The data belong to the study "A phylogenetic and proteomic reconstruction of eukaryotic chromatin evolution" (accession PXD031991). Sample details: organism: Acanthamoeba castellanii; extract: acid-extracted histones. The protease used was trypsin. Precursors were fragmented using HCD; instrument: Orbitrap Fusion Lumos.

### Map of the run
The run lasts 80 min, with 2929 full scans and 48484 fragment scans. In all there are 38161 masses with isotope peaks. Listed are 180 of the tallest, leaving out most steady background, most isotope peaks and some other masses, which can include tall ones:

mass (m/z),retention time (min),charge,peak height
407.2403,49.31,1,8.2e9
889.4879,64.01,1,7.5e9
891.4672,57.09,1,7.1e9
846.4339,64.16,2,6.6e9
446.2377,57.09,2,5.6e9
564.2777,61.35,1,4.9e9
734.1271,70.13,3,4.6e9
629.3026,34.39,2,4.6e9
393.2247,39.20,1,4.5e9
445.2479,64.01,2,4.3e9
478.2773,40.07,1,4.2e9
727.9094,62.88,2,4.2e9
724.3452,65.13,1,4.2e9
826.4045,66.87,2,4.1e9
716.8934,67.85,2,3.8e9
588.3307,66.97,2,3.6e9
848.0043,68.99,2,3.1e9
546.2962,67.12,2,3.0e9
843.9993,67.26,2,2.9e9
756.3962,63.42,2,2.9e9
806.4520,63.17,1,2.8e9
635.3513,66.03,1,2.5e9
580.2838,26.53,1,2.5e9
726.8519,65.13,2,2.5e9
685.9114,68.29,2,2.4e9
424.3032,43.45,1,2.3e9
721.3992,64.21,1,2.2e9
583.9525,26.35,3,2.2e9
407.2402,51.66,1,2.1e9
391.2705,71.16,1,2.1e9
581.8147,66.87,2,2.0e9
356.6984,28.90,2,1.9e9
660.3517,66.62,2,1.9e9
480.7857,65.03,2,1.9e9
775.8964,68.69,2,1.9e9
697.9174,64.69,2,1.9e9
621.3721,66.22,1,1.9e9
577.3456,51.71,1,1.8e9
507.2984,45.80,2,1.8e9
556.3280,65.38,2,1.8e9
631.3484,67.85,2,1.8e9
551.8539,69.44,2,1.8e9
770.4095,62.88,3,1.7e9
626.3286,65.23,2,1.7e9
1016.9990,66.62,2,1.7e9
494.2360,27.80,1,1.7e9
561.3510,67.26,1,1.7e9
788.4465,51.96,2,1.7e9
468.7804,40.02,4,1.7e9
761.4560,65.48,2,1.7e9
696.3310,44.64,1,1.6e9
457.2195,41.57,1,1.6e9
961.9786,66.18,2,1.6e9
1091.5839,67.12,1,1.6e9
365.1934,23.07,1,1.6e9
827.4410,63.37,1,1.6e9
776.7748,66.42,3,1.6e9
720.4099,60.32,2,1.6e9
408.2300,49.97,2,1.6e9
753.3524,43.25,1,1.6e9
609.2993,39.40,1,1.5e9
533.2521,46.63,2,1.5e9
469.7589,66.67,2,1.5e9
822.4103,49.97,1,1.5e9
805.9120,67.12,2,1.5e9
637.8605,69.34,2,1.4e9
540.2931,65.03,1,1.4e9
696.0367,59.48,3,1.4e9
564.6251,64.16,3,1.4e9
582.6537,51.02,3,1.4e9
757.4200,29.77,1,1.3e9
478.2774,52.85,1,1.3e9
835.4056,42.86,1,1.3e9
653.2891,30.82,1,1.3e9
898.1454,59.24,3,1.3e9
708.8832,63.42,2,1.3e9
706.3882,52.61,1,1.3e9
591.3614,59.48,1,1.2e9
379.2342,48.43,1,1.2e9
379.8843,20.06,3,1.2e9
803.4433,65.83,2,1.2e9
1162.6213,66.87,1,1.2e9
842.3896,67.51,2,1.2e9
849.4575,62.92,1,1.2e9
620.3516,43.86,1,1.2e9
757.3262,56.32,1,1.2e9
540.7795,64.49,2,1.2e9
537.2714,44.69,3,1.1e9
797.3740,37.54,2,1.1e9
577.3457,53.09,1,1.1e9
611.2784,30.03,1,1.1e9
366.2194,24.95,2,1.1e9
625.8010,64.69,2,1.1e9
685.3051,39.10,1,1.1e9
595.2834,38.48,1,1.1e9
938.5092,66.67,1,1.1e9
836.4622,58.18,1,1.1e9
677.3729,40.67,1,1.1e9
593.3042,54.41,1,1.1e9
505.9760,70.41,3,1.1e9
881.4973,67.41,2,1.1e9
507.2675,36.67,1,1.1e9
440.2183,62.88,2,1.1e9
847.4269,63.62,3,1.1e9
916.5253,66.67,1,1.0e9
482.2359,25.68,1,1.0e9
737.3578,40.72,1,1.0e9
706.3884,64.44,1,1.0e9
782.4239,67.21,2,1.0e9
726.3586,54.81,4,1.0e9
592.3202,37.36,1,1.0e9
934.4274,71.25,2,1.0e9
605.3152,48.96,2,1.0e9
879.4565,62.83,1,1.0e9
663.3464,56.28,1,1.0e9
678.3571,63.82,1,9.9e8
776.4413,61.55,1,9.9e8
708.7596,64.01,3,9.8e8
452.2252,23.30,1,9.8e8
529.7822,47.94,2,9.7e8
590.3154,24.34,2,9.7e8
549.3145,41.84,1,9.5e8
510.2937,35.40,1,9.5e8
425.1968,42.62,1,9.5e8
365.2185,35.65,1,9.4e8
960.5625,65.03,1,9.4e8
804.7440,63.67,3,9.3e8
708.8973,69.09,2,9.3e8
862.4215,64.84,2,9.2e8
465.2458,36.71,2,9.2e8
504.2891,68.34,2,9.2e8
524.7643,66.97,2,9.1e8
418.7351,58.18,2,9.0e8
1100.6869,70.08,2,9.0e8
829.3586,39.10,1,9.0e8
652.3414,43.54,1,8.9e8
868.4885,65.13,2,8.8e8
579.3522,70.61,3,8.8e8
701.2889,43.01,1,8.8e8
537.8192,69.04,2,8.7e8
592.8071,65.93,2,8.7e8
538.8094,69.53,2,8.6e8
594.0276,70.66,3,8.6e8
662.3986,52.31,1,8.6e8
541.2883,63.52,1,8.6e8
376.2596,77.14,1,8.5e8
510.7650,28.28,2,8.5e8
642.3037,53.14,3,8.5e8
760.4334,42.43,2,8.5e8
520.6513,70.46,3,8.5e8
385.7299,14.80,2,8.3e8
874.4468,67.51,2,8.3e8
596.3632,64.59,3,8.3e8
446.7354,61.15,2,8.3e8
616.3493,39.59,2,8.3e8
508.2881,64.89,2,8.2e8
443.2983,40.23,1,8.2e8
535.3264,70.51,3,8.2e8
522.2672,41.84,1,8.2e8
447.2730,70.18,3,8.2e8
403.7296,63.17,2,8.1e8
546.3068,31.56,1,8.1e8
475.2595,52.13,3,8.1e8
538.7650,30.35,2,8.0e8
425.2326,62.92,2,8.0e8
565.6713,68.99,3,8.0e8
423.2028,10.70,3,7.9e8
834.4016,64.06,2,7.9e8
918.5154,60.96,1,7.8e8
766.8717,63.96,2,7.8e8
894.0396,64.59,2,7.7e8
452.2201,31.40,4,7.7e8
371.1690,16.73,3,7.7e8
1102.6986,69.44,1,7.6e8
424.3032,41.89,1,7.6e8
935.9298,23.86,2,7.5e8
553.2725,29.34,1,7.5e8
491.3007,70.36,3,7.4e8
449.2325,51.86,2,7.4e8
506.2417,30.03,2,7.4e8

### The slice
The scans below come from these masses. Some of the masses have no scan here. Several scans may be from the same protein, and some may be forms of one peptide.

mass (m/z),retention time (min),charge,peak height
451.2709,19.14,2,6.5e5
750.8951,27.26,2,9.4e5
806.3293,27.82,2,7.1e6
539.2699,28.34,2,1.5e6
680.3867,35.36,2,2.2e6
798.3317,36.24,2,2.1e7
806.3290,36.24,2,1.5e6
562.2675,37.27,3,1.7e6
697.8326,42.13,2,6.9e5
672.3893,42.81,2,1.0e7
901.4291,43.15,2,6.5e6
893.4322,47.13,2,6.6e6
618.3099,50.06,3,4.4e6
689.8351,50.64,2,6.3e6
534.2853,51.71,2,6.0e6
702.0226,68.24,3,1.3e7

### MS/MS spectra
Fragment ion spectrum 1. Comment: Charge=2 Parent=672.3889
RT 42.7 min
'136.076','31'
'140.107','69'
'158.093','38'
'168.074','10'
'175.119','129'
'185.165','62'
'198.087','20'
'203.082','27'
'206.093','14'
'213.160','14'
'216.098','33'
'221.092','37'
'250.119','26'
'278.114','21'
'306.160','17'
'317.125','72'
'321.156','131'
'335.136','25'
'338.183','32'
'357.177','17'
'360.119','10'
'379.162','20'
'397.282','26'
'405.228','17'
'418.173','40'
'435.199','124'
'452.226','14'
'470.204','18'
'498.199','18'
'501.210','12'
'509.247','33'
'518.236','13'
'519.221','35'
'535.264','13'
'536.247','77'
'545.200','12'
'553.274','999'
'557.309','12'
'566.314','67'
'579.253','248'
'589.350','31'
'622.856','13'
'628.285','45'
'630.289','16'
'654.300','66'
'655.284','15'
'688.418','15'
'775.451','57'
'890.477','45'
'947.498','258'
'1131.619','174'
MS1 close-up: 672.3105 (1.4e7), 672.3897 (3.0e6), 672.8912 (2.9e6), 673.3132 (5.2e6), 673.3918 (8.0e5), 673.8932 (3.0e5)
Peptide matches:
#1 VIK(+56.03)GDSVK(+56.03)VMR	good
Protein: Large ribosomal subunit protein uL24 (rpl24p, A0A060HGH2, Nitrososphaera viennensis)
Fragment annotation:
y1: 175.119
y2: 306.160
y3: 405.228
y4: 589.350
y5: 688.418
y6: 775.451
y7: 890.477
y8: 947.498
y9: 1131.619
y9^2+: 566.314
y10^2+: 622.856
b2: 213.160
b3: 397.282
y1-17: 158.093
y9-18^2+: 557.309
a2: 185.165
int K(+56.03)GD: 357.177

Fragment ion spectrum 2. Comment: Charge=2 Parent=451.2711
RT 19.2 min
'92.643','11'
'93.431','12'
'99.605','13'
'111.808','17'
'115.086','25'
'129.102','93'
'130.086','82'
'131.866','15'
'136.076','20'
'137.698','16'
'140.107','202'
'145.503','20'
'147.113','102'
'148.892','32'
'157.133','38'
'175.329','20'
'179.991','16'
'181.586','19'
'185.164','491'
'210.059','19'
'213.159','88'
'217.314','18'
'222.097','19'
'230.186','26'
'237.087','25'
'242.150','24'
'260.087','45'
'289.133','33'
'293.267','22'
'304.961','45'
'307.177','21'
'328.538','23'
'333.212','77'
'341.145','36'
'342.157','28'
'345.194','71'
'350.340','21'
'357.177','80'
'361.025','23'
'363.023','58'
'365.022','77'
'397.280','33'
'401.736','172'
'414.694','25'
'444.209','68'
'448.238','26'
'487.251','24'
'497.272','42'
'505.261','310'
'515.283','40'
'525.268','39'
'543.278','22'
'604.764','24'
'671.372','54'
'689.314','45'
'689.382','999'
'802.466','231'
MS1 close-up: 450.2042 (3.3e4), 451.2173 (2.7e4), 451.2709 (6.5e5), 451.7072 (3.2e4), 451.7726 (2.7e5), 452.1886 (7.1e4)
Compared with scan 1, this peptide measures about 442.24 Da lighter. The peaks in common include scan 1's b2 and b3. Moved by the same mass: scan 1's y4 to 147.113 (y1 here), y6 to 333.212 (y3 here), y7 to 448.238 (y4 here), y8 to 505.261 (y5 here), y9 to 689.382 (y6 here).
Peptide matches:
#1 VIK(+56.03)GDSVK	good
Protein: Large ribosomal subunit protein uL24 (rpl24p, A0A060HGH2, Nitrososphaera viennensis)
Fragment annotation:
y1: 147.113
y3: 333.212
y4: 448.238
y5: 505.261
y6: 689.382
y6^2+: 345.194
y7: 802.466
y7^2+: 401.736
b2: 213.159
b3: 397.280
y1-18: 129.102
y1-17: 130.086
y5-18: 487.251
y6-18: 671.372
a2: 185.164
int K(+56.03)G: 242.150
int GDS: 260.087
int K(+56.03)GD: 357.177
int K(+56.03)GDS: 444.209

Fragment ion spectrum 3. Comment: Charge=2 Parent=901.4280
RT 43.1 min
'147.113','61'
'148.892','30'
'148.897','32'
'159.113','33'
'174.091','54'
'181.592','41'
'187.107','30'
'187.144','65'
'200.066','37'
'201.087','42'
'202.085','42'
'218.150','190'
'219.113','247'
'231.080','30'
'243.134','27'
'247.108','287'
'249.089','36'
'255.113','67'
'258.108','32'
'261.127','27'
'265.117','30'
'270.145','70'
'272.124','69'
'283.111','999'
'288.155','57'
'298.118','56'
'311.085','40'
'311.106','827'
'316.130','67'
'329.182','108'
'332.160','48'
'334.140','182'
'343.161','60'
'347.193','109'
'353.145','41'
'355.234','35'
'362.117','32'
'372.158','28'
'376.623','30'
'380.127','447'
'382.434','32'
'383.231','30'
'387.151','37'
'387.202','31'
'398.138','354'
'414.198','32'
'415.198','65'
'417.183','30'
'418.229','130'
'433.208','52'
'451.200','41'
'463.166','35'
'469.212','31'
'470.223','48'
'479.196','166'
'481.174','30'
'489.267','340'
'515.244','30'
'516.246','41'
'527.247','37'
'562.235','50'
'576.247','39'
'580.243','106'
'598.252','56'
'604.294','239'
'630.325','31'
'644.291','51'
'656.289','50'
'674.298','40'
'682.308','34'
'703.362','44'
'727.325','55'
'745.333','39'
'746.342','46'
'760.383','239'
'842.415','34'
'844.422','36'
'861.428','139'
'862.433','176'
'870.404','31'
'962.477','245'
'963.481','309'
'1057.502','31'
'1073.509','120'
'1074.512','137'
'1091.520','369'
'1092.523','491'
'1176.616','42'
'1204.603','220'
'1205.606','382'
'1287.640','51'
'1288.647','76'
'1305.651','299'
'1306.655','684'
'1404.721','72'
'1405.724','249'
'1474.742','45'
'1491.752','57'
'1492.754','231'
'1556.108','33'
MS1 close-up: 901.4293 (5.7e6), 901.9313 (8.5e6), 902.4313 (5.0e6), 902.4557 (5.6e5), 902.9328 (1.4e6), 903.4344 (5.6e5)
Peptide matches:
#1 M(+15.99)YSVTIETTGVDAAEAK	firm
Protein: Uncharacterized protein (NVIE_027300, A0A060HVE3, Nitrososphaera viennensis)
Fragment annotation:
y1: 147.113
y2: 218.150
y3: 347.193
y4: 418.229
y5: 489.267
y6: 604.294
y7: 703.362
y8: 760.383
y9: 861.428
y10: 962.477
y11: 1091.520
y12: 1204.603
y13: 1305.651
y14: 1404.721
y15: 1491.752
b2: 311.106
b3: 398.138
b5: 598.252
y3-18: 329.182
y11-18: 1073.509
y13-18: 1287.640
b2-64: 247.108
b3-64: 334.140
b3-18: 380.127
b4-64: 433.208
b4-18: 479.196
b5-18: 580.243
a2: 283.111
int SV-28: 159.113
int SV: 187.107
int AE: 201.087
int IE: 243.134
int DAA: 258.108
int SVT-18: 270.145
int GVD: 272.124
int SVT: 288.155
int GVDA: 343.161
int DAAE: 387.151
y11-18 isotope: 1074.512
y11 isotope: 1092.523
y13-18 isotope: 1288.647

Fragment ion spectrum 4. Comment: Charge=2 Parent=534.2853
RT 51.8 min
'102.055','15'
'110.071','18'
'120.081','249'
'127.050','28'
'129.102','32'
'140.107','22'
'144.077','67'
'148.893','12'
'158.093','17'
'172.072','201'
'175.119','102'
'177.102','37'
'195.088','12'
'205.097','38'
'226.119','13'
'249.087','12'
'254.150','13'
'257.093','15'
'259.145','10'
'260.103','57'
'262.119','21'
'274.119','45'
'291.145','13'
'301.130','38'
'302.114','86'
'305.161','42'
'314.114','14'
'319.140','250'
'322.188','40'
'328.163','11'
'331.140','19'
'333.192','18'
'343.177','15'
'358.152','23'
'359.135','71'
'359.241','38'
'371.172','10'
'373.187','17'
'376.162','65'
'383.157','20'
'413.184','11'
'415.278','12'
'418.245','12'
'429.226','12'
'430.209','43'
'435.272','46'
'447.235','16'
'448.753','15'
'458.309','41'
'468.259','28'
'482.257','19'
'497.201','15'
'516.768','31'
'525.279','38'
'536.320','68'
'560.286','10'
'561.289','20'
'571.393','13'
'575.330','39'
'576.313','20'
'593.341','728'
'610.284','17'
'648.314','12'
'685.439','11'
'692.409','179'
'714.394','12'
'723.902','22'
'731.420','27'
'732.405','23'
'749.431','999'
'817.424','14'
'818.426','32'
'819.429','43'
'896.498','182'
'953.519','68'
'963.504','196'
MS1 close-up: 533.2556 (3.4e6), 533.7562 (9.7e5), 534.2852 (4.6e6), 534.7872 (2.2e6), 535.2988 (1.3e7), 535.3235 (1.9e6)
Peptide matches:
#1 NGFGVGTIFR	firm
Protein: Putative polyketide cyclase/dehydrase (NVIE_027600, A0A060HUD3, Nitrososphaera viennensis)
Fragment annotation:
y1: 175.119
y2: 322.188
y3: 435.272
y4: 536.320
y5: 593.341
y6: 692.409
y7: 749.431
y8: 896.498
y8^2+: 448.753
y9: 953.519
b2: 172.072
b3: 319.140
b4: 376.162
y1-17: 158.093
y2-17: 305.161
y3-17: 418.245
y5-18: 575.330
y5-17: 576.313
y7-18: 731.420
y7-17: 732.405
y9-18^2+: 468.259
b3-18: 301.130
b3-17: 302.114
b4-18: 358.152
b4-17: 359.135
a2: 144.077
a3: 291.145
p-18^2+: 525.279
int GF-28: 177.102
int GF: 205.097
int GFG: 262.119
imm(F): 120.081

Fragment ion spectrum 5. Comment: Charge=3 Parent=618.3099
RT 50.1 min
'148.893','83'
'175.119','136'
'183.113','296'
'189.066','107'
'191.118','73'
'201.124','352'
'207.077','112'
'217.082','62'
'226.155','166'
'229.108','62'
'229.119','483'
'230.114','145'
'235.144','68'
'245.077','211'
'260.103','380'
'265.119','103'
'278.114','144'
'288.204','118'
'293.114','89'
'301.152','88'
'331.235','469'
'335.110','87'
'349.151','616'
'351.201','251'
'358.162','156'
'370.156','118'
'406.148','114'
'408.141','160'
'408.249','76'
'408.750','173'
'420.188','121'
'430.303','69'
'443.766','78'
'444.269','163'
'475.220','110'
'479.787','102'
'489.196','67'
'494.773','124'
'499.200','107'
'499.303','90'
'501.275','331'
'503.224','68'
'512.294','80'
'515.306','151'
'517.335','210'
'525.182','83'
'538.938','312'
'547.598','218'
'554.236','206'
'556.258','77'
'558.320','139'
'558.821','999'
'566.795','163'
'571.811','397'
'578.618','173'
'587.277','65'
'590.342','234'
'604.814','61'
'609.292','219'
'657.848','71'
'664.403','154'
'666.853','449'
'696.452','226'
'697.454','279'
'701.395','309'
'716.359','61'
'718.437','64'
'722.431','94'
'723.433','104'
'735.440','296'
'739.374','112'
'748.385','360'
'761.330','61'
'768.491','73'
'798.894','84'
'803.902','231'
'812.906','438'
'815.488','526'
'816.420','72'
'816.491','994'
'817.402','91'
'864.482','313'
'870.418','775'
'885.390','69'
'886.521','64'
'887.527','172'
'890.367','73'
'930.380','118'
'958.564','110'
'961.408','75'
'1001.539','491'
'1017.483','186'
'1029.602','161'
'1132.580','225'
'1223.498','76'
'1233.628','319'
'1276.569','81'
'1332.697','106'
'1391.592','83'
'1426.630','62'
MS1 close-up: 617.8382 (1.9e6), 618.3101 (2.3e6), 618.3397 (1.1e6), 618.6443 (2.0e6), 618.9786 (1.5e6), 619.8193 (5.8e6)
Peptide matches:
#1 LDEYVTMHEAFSVKK(+56.03)	fair
#2 LDEYVTMHEAFSVK(+56.03)K	speculative
Positional isomers that this scan does not fully resolve.
Protein: Uncharacterized protein (NVIE_027300, A0A060HVE3, Nitrososphaera viennensis)
Fragment annotation under the best match:
y2: 331.235
y3: 430.303
y4: 517.335
y5: 664.403
y6: 735.440
y7: 864.482
y8: 1001.539
y8^2+: 501.275
y9: 1132.580
y9^2+: 566.795
y10: 1233.628
y11: 1332.697
y11^2+: 666.853
y12^2+: 748.385
y13^2+: 812.906
y14^2+: 870.418
b2: 229.119
b3: 358.162
y11-18^2+: 657.848
y12-18^2+: 739.374
y13-18^2+: 803.902
a2: 201.124
int TMH: 370.156
int DEY: 408.141
int TMHE: 499.200

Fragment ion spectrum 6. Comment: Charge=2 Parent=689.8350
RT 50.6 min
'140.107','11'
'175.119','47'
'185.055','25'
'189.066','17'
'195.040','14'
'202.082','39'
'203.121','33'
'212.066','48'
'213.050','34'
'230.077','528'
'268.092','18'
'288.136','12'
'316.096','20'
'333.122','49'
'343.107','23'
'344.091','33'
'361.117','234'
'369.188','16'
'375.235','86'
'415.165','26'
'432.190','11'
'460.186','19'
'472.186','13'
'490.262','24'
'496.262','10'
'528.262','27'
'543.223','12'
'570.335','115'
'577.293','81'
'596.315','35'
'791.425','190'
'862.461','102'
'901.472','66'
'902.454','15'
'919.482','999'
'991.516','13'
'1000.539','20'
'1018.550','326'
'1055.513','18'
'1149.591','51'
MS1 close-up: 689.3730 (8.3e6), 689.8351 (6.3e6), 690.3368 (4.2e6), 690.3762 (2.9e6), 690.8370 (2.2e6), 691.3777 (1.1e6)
Peptide matches:
#1 DNMVGATLSDSLR	firm
Protein: Large ribosomal subunit protein uL24 (rpl24p, A0A060HGH2, Nitrososphaera viennensis)
Fragment annotation:
y1: 175.119
y3: 375.235
y4: 490.262
y5: 577.293
y7: 791.425
y8: 862.461
y9: 919.482
y10: 1018.550
y11: 1149.591
b2: 230.077
b3: 361.117
b4: 460.186
y9-18: 901.472
y9-17: 902.454
y10-18: 1000.539
b2-18: 212.066
b2-17: 213.050
b3-18: 343.107
b3-17: 344.091
a2: 202.082
a3: 333.122
a4: 432.190
int MVG: 288.136

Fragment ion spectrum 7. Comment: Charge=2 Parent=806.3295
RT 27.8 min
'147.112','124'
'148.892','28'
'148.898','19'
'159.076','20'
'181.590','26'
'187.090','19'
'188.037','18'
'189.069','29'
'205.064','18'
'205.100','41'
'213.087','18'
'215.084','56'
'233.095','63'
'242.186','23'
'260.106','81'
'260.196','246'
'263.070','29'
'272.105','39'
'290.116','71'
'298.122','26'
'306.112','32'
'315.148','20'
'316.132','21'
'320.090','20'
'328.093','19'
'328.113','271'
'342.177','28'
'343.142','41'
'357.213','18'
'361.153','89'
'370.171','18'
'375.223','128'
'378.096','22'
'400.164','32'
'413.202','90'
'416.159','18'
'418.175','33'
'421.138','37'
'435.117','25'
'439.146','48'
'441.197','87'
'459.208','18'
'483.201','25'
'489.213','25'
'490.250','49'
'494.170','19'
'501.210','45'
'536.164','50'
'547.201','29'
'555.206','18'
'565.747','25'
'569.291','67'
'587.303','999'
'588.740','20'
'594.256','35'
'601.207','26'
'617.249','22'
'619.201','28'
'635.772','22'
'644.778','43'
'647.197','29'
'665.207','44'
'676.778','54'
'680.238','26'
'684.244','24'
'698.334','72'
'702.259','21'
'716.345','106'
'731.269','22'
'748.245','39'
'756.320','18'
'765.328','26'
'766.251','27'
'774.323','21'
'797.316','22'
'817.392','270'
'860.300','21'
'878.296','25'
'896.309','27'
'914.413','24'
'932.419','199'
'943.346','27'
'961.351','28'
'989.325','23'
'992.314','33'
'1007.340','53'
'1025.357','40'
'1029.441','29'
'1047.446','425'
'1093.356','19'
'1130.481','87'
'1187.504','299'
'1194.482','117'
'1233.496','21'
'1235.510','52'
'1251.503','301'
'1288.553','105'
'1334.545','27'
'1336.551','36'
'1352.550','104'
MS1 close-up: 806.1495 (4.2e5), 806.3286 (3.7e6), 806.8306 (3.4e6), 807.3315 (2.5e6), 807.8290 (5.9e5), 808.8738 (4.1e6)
Peptide matches:
#1 AGMTGM(+15.99)DDTEPDDIK	firm
Protein: Uncharacterized protein (NVIE_027300, A0A060HVE3, Nitrososphaera viennensis)
Fragment annotation:
y1: 147.112
y2: 260.196
y3: 375.223
y4: 490.250
y5: 587.303
y6: 716.345
y7: 817.392
y8: 932.419
y9: 1047.446
y10: 1194.482
y11: 1251.503
y12: 1352.550
y12^2+: 676.778
b3: 260.106
b4: 361.153
b5: 418.175
b7: 680.238
b9: 896.309
b10: 1025.357
y2-18: 242.186
y3-18: 357.213
y5-18: 569.291
y6-18: 698.334
y8-18: 914.413
y9-18: 1029.441
y10-64: 1130.481
y10-18^2+: 588.740
y11-64: 1187.504
y11-18: 1233.496
y11-18^2+: 617.249
y12-64: 1288.553
y12-18: 1334.545
y12-64^2+: 644.778
b4-18: 343.142
b5-18: 400.164
b6-64: 501.210
b6-18: 547.201
b8-64: 731.269
b9-18: 878.296
b10-64: 961.351
b10-18: 1007.340
p-64^2+: 774.323
p-18^2+: 797.316
int TG: 159.076
int GM: 189.069
int GM(+15.99): 205.064
int MT-28: 205.100
int PD: 213.087
int MT-18: 215.084
int MT: 233.095
int M(+15.99)D: 263.070
int GMT-18: 272.105
int GMT: 290.116
int TGM(+15.99): 306.112
int GM(+15.99)D: 320.090
int PDD: 328.113
int M(+15.99)DD: 378.096
int TGM(+15.99)D: 421.138
int GM(+15.99)DD: 435.117
int PDDI: 441.197

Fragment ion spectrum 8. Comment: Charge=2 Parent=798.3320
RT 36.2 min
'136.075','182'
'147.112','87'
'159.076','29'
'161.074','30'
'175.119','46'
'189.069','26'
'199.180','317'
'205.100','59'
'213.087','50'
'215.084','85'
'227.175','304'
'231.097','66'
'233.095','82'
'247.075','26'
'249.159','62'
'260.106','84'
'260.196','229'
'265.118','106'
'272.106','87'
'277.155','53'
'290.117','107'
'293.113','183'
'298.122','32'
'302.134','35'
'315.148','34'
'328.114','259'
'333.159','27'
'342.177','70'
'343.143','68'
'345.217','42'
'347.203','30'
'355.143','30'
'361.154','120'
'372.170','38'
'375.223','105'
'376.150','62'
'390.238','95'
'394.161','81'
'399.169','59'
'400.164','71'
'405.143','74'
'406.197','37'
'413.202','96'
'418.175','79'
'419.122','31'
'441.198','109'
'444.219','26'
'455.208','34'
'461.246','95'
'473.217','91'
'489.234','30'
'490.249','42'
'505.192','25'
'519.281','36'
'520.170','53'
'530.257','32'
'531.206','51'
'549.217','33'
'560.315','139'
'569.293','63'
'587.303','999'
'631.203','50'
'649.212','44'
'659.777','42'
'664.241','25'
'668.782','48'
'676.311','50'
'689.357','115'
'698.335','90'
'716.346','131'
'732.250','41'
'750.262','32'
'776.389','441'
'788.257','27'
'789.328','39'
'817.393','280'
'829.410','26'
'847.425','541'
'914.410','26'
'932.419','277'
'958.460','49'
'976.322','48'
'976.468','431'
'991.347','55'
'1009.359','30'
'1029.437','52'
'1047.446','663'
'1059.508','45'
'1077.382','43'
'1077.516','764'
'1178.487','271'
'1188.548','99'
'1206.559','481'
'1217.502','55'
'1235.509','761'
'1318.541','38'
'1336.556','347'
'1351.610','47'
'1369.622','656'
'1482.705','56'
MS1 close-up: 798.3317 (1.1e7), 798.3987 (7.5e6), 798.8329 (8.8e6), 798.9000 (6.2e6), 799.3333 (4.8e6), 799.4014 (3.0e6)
Against scan 7, this peptide measures about 16.00 Da lighter. The peaks in common include scan 7's y2, y3, y4, y5, y6, y7, y8 and y9. Moved by the same mass: that scan's b7 to 664.241, b10 to 1009.359, y10 to 1178.487, y11 to 1235.509, y12 to 1336.556.
Peptide matches:
#1 AGMTGMDDTEPDDIK	firm
Protein: Uncharacterized protein (NVIE_027300, A0A060HVE3, Nitrososphaera viennensis)
Fragment annotation:
y1: 147.112
y2: 260.196
y3: 375.223
y4: 490.249
y5: 587.303
y6: 716.346
y7: 817.393
y8: 932.419
y9: 1047.446
y10: 1178.487
y11: 1235.509
y12: 1336.556
y12^2+: 668.782
b3: 260.106
b4: 361.154
b5: 418.175
b6: 549.217
b7: 664.241
b10: 1009.359
y5-18: 569.293
y6-18: 698.335
y8-18: 914.410
y9-18: 1029.437
y11-18: 1217.502
y12-18: 1318.541
y12-18^2+: 659.777
b4-18: 343.143
b5-18: 400.164
b6-18: 531.206
b10-18: 991.347
a4: 333.159
p-18^2+: 789.328
int TG: 159.076
int GM-28: 161.074
int GM: 189.069
int MT-28: 205.100
int PD: 213.087
int MT-18: 215.084
int TE: 231.097
int MT: 233.095
int MD: 247.075
int GMT-18: 272.106
int GMT: 290.117
int PDD: 328.114
int TGMD: 405.143
int GMDD: 419.122
int PDDI: 441.198

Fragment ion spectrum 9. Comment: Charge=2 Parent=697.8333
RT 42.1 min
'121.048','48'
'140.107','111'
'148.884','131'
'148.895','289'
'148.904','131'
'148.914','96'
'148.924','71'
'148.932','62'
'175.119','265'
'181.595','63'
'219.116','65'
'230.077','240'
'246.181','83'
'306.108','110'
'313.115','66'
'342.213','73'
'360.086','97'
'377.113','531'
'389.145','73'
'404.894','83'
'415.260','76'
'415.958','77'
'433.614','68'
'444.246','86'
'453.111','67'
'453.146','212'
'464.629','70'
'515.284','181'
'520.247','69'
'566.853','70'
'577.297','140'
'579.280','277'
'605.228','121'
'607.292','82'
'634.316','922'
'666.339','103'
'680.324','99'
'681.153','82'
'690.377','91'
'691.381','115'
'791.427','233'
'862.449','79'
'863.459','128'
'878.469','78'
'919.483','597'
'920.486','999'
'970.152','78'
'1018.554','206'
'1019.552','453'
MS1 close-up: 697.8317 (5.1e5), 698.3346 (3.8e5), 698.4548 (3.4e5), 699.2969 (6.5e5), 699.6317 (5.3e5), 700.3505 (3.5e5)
Against scan 6, the neutral mass is about 16.00 Da heavier. Shared peaks include that scan's b2, y1, y5, y7, y9 and y10. Moved by the same mass: scan 6's b3 to 377.113.
Peptide matches:
#1 DNM(+15.99)VGATLSDSLR	firm
Protein: Large ribosomal subunit protein uL24 (rpl24p, A0A060HGH2, Nitrososphaera viennensis)
Fragment annotation:
y1: 175.119
y5: 577.297
y6: 690.377
y7: 791.427
y9: 919.483
y10: 1018.554
b2: 230.077
b3: 377.113
b3-64: 313.115
b3-17: 360.086

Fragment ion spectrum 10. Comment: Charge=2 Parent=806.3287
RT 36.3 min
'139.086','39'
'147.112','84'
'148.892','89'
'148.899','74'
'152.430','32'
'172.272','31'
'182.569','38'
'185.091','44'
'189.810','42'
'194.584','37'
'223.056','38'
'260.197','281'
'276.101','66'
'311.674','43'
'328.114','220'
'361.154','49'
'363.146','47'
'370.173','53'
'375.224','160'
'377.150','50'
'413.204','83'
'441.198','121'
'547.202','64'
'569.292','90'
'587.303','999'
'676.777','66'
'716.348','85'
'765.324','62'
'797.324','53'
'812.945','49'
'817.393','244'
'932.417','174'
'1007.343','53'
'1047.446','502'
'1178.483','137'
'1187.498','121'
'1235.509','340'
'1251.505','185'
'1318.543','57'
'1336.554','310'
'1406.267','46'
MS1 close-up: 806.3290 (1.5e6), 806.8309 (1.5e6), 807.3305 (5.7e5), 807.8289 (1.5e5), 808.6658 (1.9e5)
The same precursor as scan 7, but 8 min later. A modification may sit on another residue here, which would move the fragments between the two sites. Shared peaks include scan 7's y1, y2, y3, y5, y6, y7, y8 and y9.
Peptide matches:
#1 AGM(+15.99)TGMDDTEPDDIK	firm
Protein: Uncharacterized protein (NVIE_027300, A0A060HVE3, Nitrososphaera viennensis)
Fragment annotation:
y1: 147.112
y2: 260.197
y3: 375.224
y5: 587.303
y6: 716.348
y7: 817.393
y8: 932.417
y9: 1047.446
y10: 1178.483
y11: 1235.509
y12: 1336.554
b3: 276.101
b4: 377.150
y5-18: 569.292
y12-18: 1318.543
b5-64: 370.173
b6-18: 547.202
b10-18: 1007.343
p-18^2+: 797.324
int PDD: 328.114
int PDDI: 441.198

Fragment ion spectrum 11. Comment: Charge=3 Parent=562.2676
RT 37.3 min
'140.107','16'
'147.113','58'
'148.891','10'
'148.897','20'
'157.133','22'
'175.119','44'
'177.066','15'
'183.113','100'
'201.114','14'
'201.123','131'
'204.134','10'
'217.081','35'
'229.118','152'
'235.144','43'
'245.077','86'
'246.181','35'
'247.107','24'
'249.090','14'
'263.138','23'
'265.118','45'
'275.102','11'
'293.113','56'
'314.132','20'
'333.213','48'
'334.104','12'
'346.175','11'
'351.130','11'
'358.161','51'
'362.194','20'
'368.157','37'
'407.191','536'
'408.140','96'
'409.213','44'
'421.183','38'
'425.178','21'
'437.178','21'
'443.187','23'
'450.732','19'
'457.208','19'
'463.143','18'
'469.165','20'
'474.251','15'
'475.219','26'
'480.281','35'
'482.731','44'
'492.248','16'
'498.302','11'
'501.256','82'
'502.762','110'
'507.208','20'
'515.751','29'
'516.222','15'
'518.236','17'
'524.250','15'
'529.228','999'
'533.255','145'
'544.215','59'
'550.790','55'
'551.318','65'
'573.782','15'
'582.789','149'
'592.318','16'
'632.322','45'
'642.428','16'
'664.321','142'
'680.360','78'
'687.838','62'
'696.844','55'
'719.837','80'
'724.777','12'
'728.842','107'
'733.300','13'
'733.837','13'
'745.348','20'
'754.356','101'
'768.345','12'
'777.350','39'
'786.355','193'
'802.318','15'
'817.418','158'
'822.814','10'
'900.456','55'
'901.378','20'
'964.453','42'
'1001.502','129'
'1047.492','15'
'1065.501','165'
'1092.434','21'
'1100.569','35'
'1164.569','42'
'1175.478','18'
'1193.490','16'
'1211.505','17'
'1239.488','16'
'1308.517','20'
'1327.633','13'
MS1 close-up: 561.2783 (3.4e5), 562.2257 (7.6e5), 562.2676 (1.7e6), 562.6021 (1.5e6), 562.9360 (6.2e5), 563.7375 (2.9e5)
Peptide matches:
#1 LDEYVTM(+15.99)HEAFSVK	firm
Protein: Uncharacterized protein (NVIE_027300, A0A060HVE3, Nitrososphaera viennensis)
Fragment annotation:
y1: 147.113
y2: 246.181
y3: 333.213
y4: 480.281
y5: 551.318
y6: 680.360
y7: 817.418
y7^2+: 409.213
y8: 964.453
y8^2+: 482.731
y9: 1065.501
y9^2+: 533.255
y10: 1164.569
y10^2+: 582.789
y11: 1327.633
y11^2+: 664.321
y12^2+: 728.842
y13^2+: 786.355
b2: 229.118
b3: 358.161
y8-64: 900.456
y8-64^2+: 450.732
y9-64: 1001.502
y9-18: 1047.492
y9-64^2+: 501.256
y9-18^2+: 524.250
y10-64: 1100.569
y10-64^2+: 550.790
y10-18^2+: 573.782
y11-64^2+: 632.322
y12-64^2+: 696.844
y12-18^2+: 719.837
y13-64^2+: 754.356
y13-18^2+: 777.350
a2: 201.123
int DEY: 408.140
int DEYV: 507.208

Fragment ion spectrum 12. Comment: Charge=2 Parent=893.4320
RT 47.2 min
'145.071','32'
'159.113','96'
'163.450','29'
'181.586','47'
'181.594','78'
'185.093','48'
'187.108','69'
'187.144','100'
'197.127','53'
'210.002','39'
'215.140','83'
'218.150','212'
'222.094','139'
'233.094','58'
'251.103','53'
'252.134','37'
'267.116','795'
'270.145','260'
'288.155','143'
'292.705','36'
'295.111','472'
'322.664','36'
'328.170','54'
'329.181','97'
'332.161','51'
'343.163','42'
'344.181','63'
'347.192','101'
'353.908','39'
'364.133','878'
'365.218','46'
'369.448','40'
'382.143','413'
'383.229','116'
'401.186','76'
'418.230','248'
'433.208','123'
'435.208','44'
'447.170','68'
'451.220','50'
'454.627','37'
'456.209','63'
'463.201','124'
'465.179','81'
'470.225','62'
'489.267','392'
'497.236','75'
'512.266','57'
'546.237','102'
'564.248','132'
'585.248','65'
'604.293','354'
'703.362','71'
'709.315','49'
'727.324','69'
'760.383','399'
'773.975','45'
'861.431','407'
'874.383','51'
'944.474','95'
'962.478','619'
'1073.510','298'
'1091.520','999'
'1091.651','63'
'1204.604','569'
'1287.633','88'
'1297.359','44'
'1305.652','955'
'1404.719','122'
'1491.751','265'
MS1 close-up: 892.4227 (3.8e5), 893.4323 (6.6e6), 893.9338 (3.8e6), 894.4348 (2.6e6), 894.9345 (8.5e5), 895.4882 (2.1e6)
Relative to scan 3, this peptide measures about 15.99 Da lighter. The peaks in common include that scan's y8, y9, y10, y11, y12, y13, y14 and y15. Shifted by that mass: scan 3's b2 to 295.111, b3 to 382.143.
Peptide matches:
#1 MYSVTIETTGVDAAEAK	firm
Protein: Uncharacterized protein (NVIE_027300, A0A060HVE3, Nitrososphaera viennensis)
Fragment annotation:
y2: 218.150
y3: 347.192
y4: 418.230
y5: 489.267
y6: 604.293
y7: 703.362
y8: 760.383
y9: 861.431
y10: 962.478
y11: 1091.520
y12: 1204.604
y13: 1305.652
y14: 1404.719
y15: 1491.751
b2: 295.111
b3: 382.143
y3-18: 329.181
y10-18: 944.474
y11-18: 1073.510
y13-18: 1287.633
b3-18: 364.133
b4-18: 463.201
b5-18: 564.248
a2: 267.116
int SV-28: 159.113
int SV: 187.108
int TI-28: 187.144
int TI-18: 197.127
int TI: 215.140
int YS-18: 233.094
int YS: 251.103
int SVT-18: 270.145
int SVT: 288.155
int GVDA: 343.163
int TIE: 344.181
int YSVT: 451.220

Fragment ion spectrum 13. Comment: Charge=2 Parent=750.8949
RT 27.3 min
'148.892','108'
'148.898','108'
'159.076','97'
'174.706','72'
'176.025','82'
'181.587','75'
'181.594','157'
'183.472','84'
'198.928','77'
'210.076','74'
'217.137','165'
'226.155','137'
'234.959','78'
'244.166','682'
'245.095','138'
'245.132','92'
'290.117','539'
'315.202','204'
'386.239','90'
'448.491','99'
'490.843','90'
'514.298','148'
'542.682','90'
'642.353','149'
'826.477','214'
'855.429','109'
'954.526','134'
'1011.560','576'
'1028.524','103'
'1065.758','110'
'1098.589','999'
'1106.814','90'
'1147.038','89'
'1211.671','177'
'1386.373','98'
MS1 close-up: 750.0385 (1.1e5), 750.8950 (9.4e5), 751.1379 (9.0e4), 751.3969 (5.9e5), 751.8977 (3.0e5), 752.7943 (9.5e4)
Peptide matches:
#1 SAMLSGQK(+56.03)QQAAPK	good
Protein: Large ribosomal subunit protein uL24 (rpl24p, A0A060HGH2, Nitrososphaera viennensis)
Fragment annotation:
y2: 244.166
y3: 315.202
y4: 386.239
y5: 514.298
y6: 642.353
y7: 826.477
y9: 1011.560
y10: 1098.589
y11: 1211.671
b2: 159.076
b3: 290.117
y2-18: 226.155
int ML-28: 217.137
int ML: 245.132

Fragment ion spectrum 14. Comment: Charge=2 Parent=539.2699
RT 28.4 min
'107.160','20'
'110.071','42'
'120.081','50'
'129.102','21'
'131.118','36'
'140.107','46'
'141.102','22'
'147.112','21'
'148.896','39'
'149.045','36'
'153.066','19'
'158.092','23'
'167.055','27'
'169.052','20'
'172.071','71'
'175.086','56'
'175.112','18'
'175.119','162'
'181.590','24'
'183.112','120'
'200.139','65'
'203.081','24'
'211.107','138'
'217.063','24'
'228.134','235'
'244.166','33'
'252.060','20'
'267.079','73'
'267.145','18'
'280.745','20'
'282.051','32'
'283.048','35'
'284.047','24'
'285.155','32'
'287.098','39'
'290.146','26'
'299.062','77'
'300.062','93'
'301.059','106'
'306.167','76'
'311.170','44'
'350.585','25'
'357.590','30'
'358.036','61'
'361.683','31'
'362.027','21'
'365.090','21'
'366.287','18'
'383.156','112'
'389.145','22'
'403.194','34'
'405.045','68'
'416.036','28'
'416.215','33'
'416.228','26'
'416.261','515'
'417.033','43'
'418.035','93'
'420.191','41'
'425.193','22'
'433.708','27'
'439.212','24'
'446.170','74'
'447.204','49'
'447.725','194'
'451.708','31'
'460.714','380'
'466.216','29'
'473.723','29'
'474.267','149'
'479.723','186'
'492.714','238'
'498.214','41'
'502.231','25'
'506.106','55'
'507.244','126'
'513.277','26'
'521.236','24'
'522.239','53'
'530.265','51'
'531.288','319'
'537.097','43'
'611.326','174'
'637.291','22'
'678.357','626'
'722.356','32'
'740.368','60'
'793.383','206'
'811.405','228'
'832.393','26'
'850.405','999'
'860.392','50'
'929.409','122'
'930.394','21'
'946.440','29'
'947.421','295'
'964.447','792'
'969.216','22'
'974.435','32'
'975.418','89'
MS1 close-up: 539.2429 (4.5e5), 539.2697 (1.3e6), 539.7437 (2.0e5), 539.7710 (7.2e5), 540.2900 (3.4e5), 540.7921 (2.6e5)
Peptide matches:
#1 INGDFDGK(+56.03)R	good
Protein: Putative polyketide cyclase/dehydrase (NVIE_027600, A0A060HUD3, Nitrososphaera viennensis)
Fragment annotation:
y1: 175.119
y3: 416.261
y4: 531.288
y5: 678.357
y6: 793.383
y7: 850.405
y8: 964.447
b2: 228.134
b3: 285.155
y1-17: 158.092
y4-18: 513.277
y7-18: 832.393
y8-18: 946.440
y8-17: 947.421
y8-18^2+: 473.723
b2-17: 211.107
b3-18: 267.145
b4-17: 383.156
a2: 200.139
p-18^2+: 530.265
int NG: 172.071
int NGD: 287.098
imm(F): 120.081

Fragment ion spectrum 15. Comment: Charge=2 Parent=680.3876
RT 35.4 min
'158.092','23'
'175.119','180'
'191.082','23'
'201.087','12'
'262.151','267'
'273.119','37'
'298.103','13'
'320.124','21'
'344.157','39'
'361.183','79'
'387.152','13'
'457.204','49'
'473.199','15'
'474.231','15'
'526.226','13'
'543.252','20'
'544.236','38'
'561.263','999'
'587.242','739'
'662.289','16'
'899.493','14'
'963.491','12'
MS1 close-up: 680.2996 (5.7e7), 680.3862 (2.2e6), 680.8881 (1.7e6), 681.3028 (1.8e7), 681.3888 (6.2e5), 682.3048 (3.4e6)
Peptide matches:
#1 VIK(+56.03)GDSVK(+56.03)VM(+15.99)R	speculative
Protein: Large ribosomal subunit protein uL24 (rpl24p, A0A060HGH2, Nitrososphaera viennensis), if the peptide is right
Fragment annotation:
y1: 175.119
y8: 963.491
y1-17: 158.092
y8-64: 899.493

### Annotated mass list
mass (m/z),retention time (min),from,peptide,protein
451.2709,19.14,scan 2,VIK(+56.03)GDSVK,rpl24p
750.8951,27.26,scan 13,SAMLSGQK(+56.03)QQAAPK,rpl24p
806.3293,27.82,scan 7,AGMTGM(+15.99)DDTEPDDIK,Uncharacterized protein (A0A060HVE3)
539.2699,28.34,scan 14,INGDFDGK(+56.03)R,Putative polyketide cyclase/dehydrase (A0A060HUD3)
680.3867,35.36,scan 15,VIK(+56.03)GDSVK(+56.03)VM(+15.99)R (only a guess),"rpl24p, if the peptide is right"
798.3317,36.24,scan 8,AGMTGMDDTEPDDIK,Uncharacterized protein (A0A060HVE3)
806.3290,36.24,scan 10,AGM(+15.99)TGMDDTEPDDIK,Uncharacterized protein (A0A060HVE3)
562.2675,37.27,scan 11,LDEYVTM(+15.99)HEAFSVK,Uncharacterized protein (A0A060HVE3)
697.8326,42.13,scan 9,DNM(+15.99)VGATLSDSLR,rpl24p
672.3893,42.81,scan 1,VIK(+56.03)GDSVK(+56.03)VMR,rpl24p
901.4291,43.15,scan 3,M(+15.99)YSVTIETTGVDAAEAK,Uncharacterized protein (A0A060HVE3)
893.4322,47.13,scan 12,MYSVTIETTGVDAAEAK,Uncharacterized protein (A0A060HVE3)
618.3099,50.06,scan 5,LDEYVTMHEAFSVKK(+56.03) (site uncertain),Uncharacterized protein (A0A060HVE3)
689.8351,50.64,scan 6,DNMVGATLSDSLR,rpl24p
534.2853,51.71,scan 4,NGFGVGTIFR,Putative polyketide cyclase/dehydrase (A0A060HUD3)
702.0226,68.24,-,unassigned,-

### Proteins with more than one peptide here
- Scans 1, 2, 6, 9 and 13: 4 peptides of Large ribosomal subunit protein uL24 (rpl24p, A0A060HGH2, Nitrososphaera viennensis). These scans cover residues 16-28, 38-48 and 105-118 of its 149 residues. Scan 15 may belong here too.
- Scans 3, 5, 7, 8, 10, 11 and 12: 4 peptides of Uncharacterized protein (NVIE_027300, A0A060HVE3, Nitrososphaera viennensis). These scans cover residues 4-20, 49-63 and 66-80 of its 84 residues.
- Scans 4 and 14: 2 peptides of Putative polyketide cyclase/dehydrase (NVIE_027600, A0A060HUD3, Nitrososphaera viennensis). These scans cover residues 46-64 of its 197 residues.